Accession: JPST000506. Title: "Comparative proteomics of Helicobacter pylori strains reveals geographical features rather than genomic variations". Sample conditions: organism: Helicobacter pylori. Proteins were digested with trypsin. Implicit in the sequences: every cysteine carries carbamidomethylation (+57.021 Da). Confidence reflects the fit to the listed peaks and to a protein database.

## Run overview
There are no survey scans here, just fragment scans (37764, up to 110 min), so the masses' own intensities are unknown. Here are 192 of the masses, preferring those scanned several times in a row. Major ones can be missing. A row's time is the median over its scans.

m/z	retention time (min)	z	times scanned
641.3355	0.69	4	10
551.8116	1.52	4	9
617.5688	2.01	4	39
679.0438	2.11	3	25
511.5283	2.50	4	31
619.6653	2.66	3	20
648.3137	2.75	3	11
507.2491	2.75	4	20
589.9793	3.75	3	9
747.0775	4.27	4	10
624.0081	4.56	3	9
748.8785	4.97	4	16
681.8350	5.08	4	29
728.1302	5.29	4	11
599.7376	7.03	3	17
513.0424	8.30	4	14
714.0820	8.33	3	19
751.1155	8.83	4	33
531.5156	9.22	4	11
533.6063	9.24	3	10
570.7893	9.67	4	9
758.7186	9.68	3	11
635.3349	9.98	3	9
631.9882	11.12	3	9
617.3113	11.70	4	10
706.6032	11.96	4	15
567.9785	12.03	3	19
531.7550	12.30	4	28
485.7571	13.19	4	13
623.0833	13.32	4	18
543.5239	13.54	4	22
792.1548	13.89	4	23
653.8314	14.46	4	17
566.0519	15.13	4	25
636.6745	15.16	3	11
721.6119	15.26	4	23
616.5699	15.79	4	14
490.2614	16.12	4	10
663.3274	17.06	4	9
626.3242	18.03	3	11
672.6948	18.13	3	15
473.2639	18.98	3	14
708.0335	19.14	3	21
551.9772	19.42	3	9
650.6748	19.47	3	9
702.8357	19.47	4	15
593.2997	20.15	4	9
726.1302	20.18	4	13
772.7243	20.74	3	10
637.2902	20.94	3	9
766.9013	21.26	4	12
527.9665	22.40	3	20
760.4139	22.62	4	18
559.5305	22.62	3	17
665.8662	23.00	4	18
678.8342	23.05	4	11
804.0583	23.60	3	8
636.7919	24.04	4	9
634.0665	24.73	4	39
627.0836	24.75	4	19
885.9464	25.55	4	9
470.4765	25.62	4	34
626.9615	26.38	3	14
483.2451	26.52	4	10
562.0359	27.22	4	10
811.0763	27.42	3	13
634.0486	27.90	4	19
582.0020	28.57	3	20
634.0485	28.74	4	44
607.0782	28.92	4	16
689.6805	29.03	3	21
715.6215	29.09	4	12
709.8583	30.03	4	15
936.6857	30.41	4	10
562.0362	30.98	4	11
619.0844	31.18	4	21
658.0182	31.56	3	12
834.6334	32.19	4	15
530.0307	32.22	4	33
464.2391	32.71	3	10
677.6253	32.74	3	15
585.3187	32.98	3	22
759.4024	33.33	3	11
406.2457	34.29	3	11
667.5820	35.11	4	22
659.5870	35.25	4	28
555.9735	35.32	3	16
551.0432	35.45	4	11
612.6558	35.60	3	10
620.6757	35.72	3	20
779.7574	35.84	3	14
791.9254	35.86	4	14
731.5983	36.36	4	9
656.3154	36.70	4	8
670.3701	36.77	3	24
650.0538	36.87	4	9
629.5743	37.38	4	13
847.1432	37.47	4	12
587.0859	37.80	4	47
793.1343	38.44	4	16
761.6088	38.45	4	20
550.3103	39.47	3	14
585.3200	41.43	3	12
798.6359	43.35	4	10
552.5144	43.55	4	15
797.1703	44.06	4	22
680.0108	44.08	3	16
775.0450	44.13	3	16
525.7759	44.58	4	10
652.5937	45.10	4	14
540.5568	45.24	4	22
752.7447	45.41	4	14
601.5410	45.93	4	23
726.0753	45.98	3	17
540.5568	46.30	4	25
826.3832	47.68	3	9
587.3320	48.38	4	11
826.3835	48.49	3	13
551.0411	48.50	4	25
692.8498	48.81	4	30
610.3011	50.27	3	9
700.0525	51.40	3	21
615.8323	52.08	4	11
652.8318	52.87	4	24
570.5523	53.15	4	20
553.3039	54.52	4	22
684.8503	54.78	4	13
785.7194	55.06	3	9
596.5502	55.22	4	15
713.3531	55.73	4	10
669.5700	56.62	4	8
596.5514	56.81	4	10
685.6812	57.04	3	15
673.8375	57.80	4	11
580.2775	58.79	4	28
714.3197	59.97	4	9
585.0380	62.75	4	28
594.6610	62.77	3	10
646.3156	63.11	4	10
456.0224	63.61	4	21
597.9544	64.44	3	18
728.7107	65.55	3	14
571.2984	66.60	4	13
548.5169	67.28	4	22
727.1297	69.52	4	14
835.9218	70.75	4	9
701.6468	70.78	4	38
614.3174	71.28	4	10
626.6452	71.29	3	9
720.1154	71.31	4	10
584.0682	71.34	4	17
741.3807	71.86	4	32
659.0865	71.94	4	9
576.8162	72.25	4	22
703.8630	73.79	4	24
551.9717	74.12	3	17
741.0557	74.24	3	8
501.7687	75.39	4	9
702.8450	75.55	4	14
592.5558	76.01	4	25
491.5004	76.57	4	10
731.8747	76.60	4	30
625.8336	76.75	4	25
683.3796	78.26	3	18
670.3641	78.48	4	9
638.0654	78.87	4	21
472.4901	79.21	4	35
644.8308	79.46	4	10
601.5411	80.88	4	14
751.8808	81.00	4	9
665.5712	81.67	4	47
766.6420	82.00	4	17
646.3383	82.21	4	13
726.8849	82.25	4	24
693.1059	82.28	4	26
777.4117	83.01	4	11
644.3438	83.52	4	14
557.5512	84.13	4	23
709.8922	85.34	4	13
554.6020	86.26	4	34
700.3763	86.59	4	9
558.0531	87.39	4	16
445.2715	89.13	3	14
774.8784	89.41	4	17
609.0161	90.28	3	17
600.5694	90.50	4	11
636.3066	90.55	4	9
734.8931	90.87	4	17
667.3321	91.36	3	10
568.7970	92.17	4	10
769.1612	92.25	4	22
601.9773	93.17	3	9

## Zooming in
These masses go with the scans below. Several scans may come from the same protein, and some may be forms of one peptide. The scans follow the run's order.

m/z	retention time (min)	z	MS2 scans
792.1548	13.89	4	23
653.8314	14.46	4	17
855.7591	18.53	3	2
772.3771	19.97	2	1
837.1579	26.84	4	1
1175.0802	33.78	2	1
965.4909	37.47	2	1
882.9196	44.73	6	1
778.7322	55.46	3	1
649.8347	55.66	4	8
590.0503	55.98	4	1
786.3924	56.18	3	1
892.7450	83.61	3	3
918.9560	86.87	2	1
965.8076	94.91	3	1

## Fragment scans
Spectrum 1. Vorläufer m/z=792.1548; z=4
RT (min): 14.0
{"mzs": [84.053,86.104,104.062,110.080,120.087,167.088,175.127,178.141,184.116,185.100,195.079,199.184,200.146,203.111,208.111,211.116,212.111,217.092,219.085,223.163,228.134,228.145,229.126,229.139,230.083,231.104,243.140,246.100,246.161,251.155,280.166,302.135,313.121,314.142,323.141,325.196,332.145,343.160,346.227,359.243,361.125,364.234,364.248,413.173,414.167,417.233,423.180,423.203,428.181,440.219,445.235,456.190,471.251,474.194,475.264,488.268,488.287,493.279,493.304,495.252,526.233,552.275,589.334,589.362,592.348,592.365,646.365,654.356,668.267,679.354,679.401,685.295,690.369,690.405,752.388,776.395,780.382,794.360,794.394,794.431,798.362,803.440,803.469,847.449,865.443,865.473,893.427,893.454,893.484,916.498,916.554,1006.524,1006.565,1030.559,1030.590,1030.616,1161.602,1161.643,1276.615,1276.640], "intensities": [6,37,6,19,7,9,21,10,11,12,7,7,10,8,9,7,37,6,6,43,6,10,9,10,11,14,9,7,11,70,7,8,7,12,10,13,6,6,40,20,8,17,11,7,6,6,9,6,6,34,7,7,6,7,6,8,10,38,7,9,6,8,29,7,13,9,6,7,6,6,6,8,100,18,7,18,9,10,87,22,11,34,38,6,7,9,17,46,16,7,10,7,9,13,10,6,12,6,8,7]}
Proposed peptide: HLIEVSDVINDTTQPNLDMNLLTTEIAR (confidence 99%)
Ion assignments:
y(6)+: 690.369
b(7)+: 794.394
b(2)+: 251.155
b(3)-H2O+: 346.227
y(7)+: 803.469
b(4)+: 493.279
int PNLD: 440.219
y(5)+: 589.334
y(3)+: 359.243
b(7)-H2O+: 776.395
b(3)+: 364.234
b(8)+: 893.484
b(5)+: 592.348
y(2)+: 246.161
y(8)+: 916.554
y(4)+: 488.287
y(9)+: 1030.590
y(2)-H2O+: 228.145
y(2)-NH3+: 229.126
b(9)+: 1006.565
int VSD: 302.135
y(11)+: 1276.640
y(13)++: 752.388
int LTTE: 445.235
y(10)+: 1161.643
b(4)-H2O+: 475.264
y(4)-NH3+: 471.251
int TTE: 332.145

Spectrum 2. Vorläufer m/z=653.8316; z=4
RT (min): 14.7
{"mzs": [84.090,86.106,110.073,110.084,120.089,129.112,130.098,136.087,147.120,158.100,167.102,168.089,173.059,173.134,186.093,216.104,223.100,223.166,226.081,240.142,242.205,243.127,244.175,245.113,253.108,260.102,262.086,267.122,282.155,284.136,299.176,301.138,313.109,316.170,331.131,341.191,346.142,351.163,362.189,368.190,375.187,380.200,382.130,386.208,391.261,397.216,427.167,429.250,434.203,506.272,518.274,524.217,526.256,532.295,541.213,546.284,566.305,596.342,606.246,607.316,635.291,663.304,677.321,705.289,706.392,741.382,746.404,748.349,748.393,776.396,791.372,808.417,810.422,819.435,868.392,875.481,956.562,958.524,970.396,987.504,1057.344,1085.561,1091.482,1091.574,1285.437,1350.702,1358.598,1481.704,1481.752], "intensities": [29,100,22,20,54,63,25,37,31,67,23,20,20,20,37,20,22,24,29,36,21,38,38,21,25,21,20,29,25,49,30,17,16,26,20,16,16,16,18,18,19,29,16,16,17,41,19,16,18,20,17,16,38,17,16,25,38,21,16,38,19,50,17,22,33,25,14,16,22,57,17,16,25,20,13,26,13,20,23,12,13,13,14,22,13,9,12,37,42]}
Proposed peptide: NALSDGANM[Oxidation]LKPGELEHLVTDMLK (confidence 40%)
Ion assignments:
y(13)+: 1481.752
y(5)+: 607.316
b(2)+: 186.093
y(6)+: 706.392
b(3)+: 299.176
y(13)++: 741.382
H immonium: 110.073
y(4)+: 506.272
b(4)-H2O+: 368.190
b(4)+: 386.208
y(9)+: 1085.561

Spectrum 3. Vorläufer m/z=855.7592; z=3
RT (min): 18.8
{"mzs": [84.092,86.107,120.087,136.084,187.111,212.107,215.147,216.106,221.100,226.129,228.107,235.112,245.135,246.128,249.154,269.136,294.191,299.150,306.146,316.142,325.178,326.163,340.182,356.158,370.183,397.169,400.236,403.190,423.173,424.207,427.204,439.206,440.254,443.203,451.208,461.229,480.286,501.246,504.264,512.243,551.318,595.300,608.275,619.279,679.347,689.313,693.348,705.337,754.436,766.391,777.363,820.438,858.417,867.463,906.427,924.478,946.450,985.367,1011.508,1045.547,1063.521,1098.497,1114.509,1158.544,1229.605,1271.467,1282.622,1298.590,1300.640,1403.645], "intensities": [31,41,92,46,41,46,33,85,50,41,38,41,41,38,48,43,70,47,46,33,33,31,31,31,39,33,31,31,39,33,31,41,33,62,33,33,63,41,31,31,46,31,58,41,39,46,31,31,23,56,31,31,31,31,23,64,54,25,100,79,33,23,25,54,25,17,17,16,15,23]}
Proposed peptide: YGVSAQTIGSVVSSAFSGTSQASVFK (confidence 90%)
Ion assignments:
y(10)+: 1011.508
b(11)-H2O+: 1045.547
y(9)+: 924.478
y(4)+: 480.286
b(10)-H2O+: 946.450
y(5)+: 551.318
int SAF: 306.146
b(7)-H2O+: 689.313
b(11)+: 1063.521
y(14)-H2O++: 693.348
y(8)+: 867.463
y(12)+: 1229.605

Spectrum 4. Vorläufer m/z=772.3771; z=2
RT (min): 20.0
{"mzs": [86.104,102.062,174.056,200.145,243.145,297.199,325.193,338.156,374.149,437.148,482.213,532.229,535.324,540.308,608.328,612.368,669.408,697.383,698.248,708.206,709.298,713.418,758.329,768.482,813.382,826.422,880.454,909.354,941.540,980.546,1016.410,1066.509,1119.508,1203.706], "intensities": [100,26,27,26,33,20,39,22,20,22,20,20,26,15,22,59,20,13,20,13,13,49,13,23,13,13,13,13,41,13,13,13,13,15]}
Proposed peptide: unknown

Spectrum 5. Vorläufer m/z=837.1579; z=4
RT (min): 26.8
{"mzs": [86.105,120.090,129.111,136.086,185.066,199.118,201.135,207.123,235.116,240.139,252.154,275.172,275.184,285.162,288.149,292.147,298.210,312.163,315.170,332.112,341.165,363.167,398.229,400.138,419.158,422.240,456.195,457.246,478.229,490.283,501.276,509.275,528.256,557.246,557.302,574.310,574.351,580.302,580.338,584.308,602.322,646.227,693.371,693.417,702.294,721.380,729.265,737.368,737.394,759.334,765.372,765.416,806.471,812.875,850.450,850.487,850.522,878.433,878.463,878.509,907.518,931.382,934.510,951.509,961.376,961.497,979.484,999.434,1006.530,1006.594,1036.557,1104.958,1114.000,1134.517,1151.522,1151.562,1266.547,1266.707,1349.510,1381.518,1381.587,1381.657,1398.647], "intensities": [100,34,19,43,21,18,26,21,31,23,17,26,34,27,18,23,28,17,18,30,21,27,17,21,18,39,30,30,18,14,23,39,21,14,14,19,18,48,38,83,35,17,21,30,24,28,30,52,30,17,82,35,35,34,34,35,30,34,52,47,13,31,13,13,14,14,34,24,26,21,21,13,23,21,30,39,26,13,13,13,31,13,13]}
Proposed peptide: RVSSATYITGDDDKDLASTDDIEALIASFGAK (confidence 90%)
Ion assignments:
b(6)-H2O+: 584.308
b(8)+: 878.463
y(6)+: 580.302
b(11)+: 1151.562
y(4)+: 422.240
y(5)+: 509.275
y(8)+: 806.471
b(6)+: 602.322
b(15)++: 812.875
int ALI: 298.210
int ASFG: 363.167
y(3)+: 275.172
b(5)+: 501.276
b(21)++: 1114.000
b(10)+: 1036.557
a(1)+: 129.111
b(9)-H2O+: 961.497

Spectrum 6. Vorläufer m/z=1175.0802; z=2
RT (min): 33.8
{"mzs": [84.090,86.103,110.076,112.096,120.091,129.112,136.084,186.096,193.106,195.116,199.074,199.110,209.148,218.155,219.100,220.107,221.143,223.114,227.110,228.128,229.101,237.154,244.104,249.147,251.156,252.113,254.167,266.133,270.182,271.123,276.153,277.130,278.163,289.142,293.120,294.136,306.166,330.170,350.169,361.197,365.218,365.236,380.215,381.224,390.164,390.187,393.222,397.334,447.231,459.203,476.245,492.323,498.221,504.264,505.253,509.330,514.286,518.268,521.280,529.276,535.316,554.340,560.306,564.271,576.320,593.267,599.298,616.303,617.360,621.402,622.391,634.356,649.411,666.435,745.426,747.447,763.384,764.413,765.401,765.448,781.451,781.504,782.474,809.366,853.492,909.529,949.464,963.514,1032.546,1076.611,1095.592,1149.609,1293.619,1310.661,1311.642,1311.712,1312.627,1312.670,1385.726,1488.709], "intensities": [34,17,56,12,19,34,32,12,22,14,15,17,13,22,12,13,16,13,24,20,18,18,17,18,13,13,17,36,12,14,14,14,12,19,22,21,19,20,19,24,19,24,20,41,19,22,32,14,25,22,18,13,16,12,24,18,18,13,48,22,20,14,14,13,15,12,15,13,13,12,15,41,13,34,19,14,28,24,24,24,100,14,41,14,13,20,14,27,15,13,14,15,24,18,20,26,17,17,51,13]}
Proposed peptide: GVVHQLITDLAVFEFSNNAM[Oxidation]K (confidence 90%)
Ion assignments:
b(5)+: 521.280
b(4)+: 393.222
b(9)+: 963.514
b(7)+: 747.447
y(6)-CH4SO+: 616.303
b(10)+: 1076.611
y(5)+: 593.267

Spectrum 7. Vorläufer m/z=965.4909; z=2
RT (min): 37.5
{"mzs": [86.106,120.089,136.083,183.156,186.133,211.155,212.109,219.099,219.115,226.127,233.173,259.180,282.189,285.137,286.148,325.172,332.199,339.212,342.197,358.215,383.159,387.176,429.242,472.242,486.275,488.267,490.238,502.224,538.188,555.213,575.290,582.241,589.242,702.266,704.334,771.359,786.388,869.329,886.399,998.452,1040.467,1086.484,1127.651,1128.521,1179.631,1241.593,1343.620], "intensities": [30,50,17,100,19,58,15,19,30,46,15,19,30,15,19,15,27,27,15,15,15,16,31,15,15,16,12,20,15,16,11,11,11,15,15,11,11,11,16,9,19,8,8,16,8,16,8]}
Proposed peptide: LAFLNDDNPQIFIPIAE (confidence 90%)
Ion assignments:
y(4)+: 429.242
b(3)+: 332.199
y(2)+: 219.099
b(8)-NH3+: 886.399
b(10)+: 1128.521
b(11)+: 1241.593
b(7)-H2O+: 771.359

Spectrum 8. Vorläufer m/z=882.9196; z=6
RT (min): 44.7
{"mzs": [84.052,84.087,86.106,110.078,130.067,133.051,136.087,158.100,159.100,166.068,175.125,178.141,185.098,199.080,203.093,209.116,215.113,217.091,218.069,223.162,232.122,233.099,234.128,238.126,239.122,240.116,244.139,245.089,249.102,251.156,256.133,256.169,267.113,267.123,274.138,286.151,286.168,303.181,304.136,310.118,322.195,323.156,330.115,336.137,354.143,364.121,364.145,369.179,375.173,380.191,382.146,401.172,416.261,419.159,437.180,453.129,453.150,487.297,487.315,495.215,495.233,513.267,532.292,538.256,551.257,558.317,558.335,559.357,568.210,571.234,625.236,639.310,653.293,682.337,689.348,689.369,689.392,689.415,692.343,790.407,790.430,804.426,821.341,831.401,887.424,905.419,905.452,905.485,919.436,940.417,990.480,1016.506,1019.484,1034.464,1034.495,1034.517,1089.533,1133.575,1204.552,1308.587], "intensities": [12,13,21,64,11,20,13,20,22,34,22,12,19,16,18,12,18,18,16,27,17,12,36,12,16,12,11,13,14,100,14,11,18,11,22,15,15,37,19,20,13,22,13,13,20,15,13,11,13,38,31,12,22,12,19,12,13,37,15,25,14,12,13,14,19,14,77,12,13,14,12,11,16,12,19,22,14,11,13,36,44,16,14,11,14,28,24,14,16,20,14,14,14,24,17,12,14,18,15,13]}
Proposed peptide: unassigned

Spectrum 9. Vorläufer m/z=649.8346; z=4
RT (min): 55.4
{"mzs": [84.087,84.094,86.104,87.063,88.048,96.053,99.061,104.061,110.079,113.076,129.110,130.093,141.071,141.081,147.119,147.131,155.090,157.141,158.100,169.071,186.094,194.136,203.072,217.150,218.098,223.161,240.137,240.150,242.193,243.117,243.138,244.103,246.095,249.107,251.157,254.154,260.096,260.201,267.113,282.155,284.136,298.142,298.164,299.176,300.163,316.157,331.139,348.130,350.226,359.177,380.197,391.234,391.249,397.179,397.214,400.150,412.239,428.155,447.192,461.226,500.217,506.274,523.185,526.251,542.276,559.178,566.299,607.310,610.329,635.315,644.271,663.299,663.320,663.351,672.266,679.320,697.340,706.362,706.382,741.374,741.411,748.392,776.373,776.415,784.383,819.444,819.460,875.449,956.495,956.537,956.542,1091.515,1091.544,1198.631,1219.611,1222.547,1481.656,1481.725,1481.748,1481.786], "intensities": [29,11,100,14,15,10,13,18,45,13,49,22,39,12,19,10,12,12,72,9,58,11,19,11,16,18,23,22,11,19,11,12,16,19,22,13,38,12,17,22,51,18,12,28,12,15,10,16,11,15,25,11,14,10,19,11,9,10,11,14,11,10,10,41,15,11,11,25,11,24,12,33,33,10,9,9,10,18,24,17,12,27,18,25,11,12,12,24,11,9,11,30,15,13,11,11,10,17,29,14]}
Proposed peptide: NALSDGANMLKPGELEHLVTDMLK (confidence 40%)
Ion assignments:
y(13)+: 1481.748
b(3)+: 299.176
y(5)+: 607.310
b(13)++: 635.315
y(6)+: 706.382
y(13)++: 741.374
y(10)+: 1198.631
y(7)+: 819.460
y(2)+: 260.201
y(3)+: 391.234
y(4)+: 506.274
y(8)+: 956.537

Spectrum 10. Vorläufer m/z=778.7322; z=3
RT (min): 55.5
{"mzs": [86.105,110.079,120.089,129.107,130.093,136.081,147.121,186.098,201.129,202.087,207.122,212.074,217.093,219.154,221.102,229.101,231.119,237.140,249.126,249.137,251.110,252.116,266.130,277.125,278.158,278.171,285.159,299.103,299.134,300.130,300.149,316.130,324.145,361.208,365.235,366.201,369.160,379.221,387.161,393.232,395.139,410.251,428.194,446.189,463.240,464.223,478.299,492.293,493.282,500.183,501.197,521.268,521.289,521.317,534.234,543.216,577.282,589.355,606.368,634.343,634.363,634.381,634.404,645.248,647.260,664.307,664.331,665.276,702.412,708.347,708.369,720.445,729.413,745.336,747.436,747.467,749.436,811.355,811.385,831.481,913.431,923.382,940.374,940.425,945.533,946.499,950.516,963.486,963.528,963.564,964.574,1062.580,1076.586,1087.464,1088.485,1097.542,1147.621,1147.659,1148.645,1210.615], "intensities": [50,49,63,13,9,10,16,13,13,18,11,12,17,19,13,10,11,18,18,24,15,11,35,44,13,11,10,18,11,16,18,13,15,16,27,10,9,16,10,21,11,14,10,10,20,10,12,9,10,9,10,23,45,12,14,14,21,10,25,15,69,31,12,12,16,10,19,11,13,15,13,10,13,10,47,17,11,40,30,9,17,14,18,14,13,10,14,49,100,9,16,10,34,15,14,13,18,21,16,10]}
Proposed peptide: GVVHQLITDLAVFEFSNNAMK as its M+1 isotope (confidence 90%)
Ion assignments:
b(9)+: 963.528
b(6)+: 634.363
b(5)+: 521.289
y(7)+: 811.385
a(4)+: 365.235
b(4)+: 393.232
y(5)+: 577.282
b(11)+: 1147.659
y(4)+: 463.240
b(7)+: 747.467
int NNA: 300.130
y(6)-NH3++: 324.145
y(8)+: 940.425
y(8)-NH3+: 923.382
y(2)+: 278.158
int SNN: 316.130
b(9)-H2O+: 945.533
b(9)-NH3+: 946.499
y(6)+: 664.307
b(8)-NH3+: 831.481

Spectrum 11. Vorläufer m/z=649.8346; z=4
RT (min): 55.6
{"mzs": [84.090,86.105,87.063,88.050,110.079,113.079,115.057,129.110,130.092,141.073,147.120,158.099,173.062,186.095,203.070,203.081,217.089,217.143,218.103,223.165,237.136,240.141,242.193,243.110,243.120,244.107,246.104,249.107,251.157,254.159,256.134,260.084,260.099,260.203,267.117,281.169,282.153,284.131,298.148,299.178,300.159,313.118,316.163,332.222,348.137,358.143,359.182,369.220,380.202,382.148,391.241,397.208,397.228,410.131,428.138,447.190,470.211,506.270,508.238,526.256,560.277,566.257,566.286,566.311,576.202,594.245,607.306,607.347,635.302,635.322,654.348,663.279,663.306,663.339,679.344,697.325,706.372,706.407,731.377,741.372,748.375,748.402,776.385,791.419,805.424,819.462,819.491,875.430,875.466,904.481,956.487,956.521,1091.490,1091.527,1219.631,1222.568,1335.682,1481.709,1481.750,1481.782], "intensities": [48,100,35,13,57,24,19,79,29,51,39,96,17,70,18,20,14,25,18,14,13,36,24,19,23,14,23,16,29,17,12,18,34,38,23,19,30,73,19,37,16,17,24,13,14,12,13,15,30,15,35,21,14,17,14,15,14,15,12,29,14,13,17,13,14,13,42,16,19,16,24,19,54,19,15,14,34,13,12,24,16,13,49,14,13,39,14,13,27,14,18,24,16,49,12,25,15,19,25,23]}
Proposed peptide: NALSDGANMLKPGELEHLVTDMLK (confidence 40%)
Ion assignments:
y(5)+: 607.306
y(7)+: 819.462
y(3)+: 391.241
y(6)+: 706.372
y(8)+: 956.521
y(13)+: 1481.782
b(13)++: 635.322
y(4)+: 506.270
y(14)++: 805.424

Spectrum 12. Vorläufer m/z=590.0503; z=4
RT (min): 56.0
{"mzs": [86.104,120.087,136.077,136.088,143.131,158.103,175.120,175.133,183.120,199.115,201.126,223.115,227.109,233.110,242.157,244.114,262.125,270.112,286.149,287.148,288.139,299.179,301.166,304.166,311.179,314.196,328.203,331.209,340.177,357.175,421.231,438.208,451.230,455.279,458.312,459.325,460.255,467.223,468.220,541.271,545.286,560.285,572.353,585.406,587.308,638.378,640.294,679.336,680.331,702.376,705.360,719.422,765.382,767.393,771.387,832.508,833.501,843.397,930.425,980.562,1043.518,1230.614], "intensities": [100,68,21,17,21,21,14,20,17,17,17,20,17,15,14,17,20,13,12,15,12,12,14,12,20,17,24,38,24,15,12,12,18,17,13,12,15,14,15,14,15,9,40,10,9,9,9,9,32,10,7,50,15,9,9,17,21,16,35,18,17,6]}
Proposed peptide: EMLQGLASGIQSVISYGYEGVR (confidence 90%)
Ion assignments:
y(3)+: 331.209
y(8)+: 930.425
y(6)+: 680.331
Y immonium: 136.077
y(9)+: 1043.518
y(7)+: 843.397
y(4)+: 460.255
y(1)+: 175.120
y(12)++: 679.336

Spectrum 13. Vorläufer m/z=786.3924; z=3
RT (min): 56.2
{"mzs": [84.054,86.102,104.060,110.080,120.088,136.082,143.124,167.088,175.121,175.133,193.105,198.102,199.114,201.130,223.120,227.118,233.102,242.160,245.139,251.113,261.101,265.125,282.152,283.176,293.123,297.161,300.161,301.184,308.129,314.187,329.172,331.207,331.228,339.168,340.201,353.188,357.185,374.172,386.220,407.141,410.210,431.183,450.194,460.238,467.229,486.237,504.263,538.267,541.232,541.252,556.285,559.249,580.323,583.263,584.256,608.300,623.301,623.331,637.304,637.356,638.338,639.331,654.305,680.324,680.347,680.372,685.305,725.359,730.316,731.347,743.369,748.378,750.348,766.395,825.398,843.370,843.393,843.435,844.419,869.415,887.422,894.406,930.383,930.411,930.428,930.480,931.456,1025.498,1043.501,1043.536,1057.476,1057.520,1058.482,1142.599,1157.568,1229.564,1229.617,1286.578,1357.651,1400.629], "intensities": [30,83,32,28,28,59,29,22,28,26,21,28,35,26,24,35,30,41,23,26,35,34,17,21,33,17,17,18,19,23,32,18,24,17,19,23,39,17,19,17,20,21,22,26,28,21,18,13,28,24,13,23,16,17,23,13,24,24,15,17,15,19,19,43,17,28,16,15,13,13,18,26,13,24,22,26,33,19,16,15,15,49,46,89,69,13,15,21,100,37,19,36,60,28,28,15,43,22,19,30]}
The same neutral mass as scan 12, in a different charge state and at about the same time. Shared peaks include scan 12's y(1)+, y(3)+, y(6)+, y(7)+, y(8)+ and y(9)+.
Proposed peptide: EMLQGLASGIQSVISYGYEGVR (confidence 99%)
Ion assignments:
y(9)+: 1043.501
y(8)+: 930.428
y(11)+: 1229.617
y(7)+: 843.393
y(10)+: 1142.599
y(1)+: 175.121
y(5)+: 623.301
b(5)-H2O+: 541.252
y(3)-NH3+: 314.187
b(5)+: 559.249
y(7)-H2O+: 825.398
y(9)-H2O+: 1025.498
y(16)++: 843.435
y(12)+: 1357.651
y(3)+: 331.207
b(7)+: 743.369
y(6)+: 680.347
b(3)+: 374.172
b(7)-H2O+: 725.359
b(9)-H2O+: 869.415
b(9)+: 887.422

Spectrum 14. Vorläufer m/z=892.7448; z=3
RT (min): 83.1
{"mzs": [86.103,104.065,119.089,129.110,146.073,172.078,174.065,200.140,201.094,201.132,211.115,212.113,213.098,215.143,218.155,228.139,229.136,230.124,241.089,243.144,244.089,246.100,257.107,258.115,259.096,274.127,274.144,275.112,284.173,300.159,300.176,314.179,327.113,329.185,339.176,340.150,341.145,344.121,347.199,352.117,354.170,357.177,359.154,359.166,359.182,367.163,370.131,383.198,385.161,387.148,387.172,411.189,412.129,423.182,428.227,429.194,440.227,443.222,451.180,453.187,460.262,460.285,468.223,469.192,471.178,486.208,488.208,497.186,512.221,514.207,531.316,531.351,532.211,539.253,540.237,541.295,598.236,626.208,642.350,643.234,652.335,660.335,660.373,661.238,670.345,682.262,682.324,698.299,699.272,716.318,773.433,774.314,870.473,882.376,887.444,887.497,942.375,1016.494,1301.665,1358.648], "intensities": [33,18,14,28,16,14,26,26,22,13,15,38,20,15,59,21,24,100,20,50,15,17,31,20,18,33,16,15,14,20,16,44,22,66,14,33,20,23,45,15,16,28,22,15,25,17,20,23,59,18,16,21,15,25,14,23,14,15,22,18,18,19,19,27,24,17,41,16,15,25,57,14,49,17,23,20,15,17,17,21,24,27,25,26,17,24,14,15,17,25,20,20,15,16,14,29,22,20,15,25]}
Proposed peptide: [Acetyl]-MTQEELDALMNGGDLENLEALEAK (confidence 90%)
Ion assignments:
y(3)-H2O+: 329.185
b(3)-H2O+: 385.161
y(2)+: 218.155
y(5)+: 531.316
b(4)+: 532.211
y(3)+: 347.199
y(8)+: 887.497
y(2)-H2O+: 200.140
b(5)+: 661.238
b(4)-H2O+: 514.207
y(6)+: 660.373
b(8)-H2O+: 942.375
b(5)-H2O+: 643.234
y(7)+: 773.433
y(4)+: 460.285
y(6)-H2O+: 642.350
b(2)+: 275.112
y(8)-NH3+: 870.473
y(12)+: 1301.665

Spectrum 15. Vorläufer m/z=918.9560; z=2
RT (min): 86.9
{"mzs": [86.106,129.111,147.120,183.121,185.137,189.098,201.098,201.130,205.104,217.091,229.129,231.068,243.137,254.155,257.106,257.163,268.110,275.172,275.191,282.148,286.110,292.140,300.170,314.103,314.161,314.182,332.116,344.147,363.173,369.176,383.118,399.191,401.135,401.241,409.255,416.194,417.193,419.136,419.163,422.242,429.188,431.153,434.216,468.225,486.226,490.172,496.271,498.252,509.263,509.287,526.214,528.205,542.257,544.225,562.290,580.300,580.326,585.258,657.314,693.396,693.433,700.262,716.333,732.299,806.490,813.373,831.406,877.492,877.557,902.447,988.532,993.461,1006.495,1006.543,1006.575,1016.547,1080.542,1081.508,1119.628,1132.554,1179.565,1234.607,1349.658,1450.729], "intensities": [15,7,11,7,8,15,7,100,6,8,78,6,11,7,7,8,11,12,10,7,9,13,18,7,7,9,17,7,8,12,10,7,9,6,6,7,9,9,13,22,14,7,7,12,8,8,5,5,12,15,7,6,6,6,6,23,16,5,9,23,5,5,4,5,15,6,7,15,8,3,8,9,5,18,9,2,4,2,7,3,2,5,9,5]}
Relative to scan 5, this peptide measures about 1508.71 Da lighter. Recurring here: that scan's y(3)+, y(4)+, y(5)+, y(6)+ and y(8)+.
Proposed peptide: DLASTDDIEALIASFGAK (confidence 99%)
Ion assignments:
y(6)+: 580.300
y(7)+: 693.396
y(4)+: 422.242
y(10)+: 1006.543
y(9)+: 877.492
y(8)+: 806.490
y(3)+: 275.172
b(4)-H2O+: 369.176
y(5)+: 509.263
y(13)+: 1349.658
y(10)-H2O+: 988.532
b(3)-H2O+: 282.148
y(11)+: 1119.628
b(8)-H2O+: 813.373
y(6)-H2O+: 562.290
y(14)+: 1450.729
b(7)-H2O+: 700.262
b(6)-H2O+: 585.258

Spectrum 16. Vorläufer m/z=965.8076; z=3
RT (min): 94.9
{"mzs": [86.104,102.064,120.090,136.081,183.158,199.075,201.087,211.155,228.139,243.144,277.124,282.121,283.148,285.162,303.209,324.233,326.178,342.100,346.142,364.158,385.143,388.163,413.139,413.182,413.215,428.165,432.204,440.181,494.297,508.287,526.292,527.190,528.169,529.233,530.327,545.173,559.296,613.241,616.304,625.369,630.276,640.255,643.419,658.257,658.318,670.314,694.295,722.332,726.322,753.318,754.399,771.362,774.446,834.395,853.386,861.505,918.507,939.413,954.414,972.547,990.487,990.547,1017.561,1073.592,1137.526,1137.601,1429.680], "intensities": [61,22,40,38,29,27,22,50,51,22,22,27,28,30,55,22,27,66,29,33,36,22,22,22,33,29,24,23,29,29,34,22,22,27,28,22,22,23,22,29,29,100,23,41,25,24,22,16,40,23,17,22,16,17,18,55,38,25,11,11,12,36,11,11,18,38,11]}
Proposed peptide: EDDANLLVSDPLLAEYFESMLNLGVK (confidence 90%)
Ion assignments:
b(6)-H2O+: 640.255
b(3)-H2O+: 342.100
b(6)+: 658.257
y(10)+: 1137.601
y(9)+: 990.547
y(5)+: 530.327
int EYF: 440.181
y(6)+: 643.419
b(5)+: 545.173
b(7)+: 771.362
b(8)-NH3+: 853.386
y(7)+: 774.446
y(12)+: 1429.680

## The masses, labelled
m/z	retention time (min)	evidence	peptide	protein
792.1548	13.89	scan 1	HLIEVSDVINDTTQPNLDMNLLTTEIAR	lpoB
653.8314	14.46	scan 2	NALSDGANM[Oxidation]LKPGELEHLVTDMLK (only a guess)	-
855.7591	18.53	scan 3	YGVSAQTIGSVVSSAFSGTSQASVFK	Acriflavin resistance protein (A0A2A6XGJ0)
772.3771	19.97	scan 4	unassigned	-
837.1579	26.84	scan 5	RVSSATYITGDDDKDLASTDDIEALIASFGAK	a variant or close relative of Chemotaxis protein (A0AAE7PHN8)
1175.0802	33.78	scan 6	GVVHQLITDLAVFEFSNNAM[Oxidation]K	scoB
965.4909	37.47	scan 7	LAFLNDDNPQIFIPIAE	COG3400 family protein (A0AAE7P841)
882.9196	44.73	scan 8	unassigned	-
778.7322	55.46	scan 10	GVVHQLITDLAVFEFSNNAMK as its M+1 isotope	scoB
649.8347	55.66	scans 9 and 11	NALSDGANMLKPGELEHLVTDMLK (only a guess)	-
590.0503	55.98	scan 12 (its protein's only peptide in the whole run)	EMLQGLASGIQSVISYGYEGVR	Nucleoside permease (A0AB74KKC9) (rests on one peptide)
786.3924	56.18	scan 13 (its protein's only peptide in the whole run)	EMLQGLASGIQSVISYGYEGVR	Nucleoside permease (A0AB74KKC9) (rests on one peptide)
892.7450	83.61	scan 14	[Acetyl]-MTQEELDALMNGGDLENLEALEAK	Chemotaxis protein (A0AAE7PHN8)
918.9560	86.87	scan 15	DLASTDDIEALIASFGAK	a variant or close relative of Chemotaxis protein (A0AAE7PHN8)
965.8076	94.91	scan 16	EDDANLLVSDPLLAEYFESMLNLGVK	a variant or close relative of gatB

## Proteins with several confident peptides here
- Scans 5, 14 and 15: 3 peptides of Chemotaxis protein (HG562_00790, A0AAE7PHN8) or of its close relatives.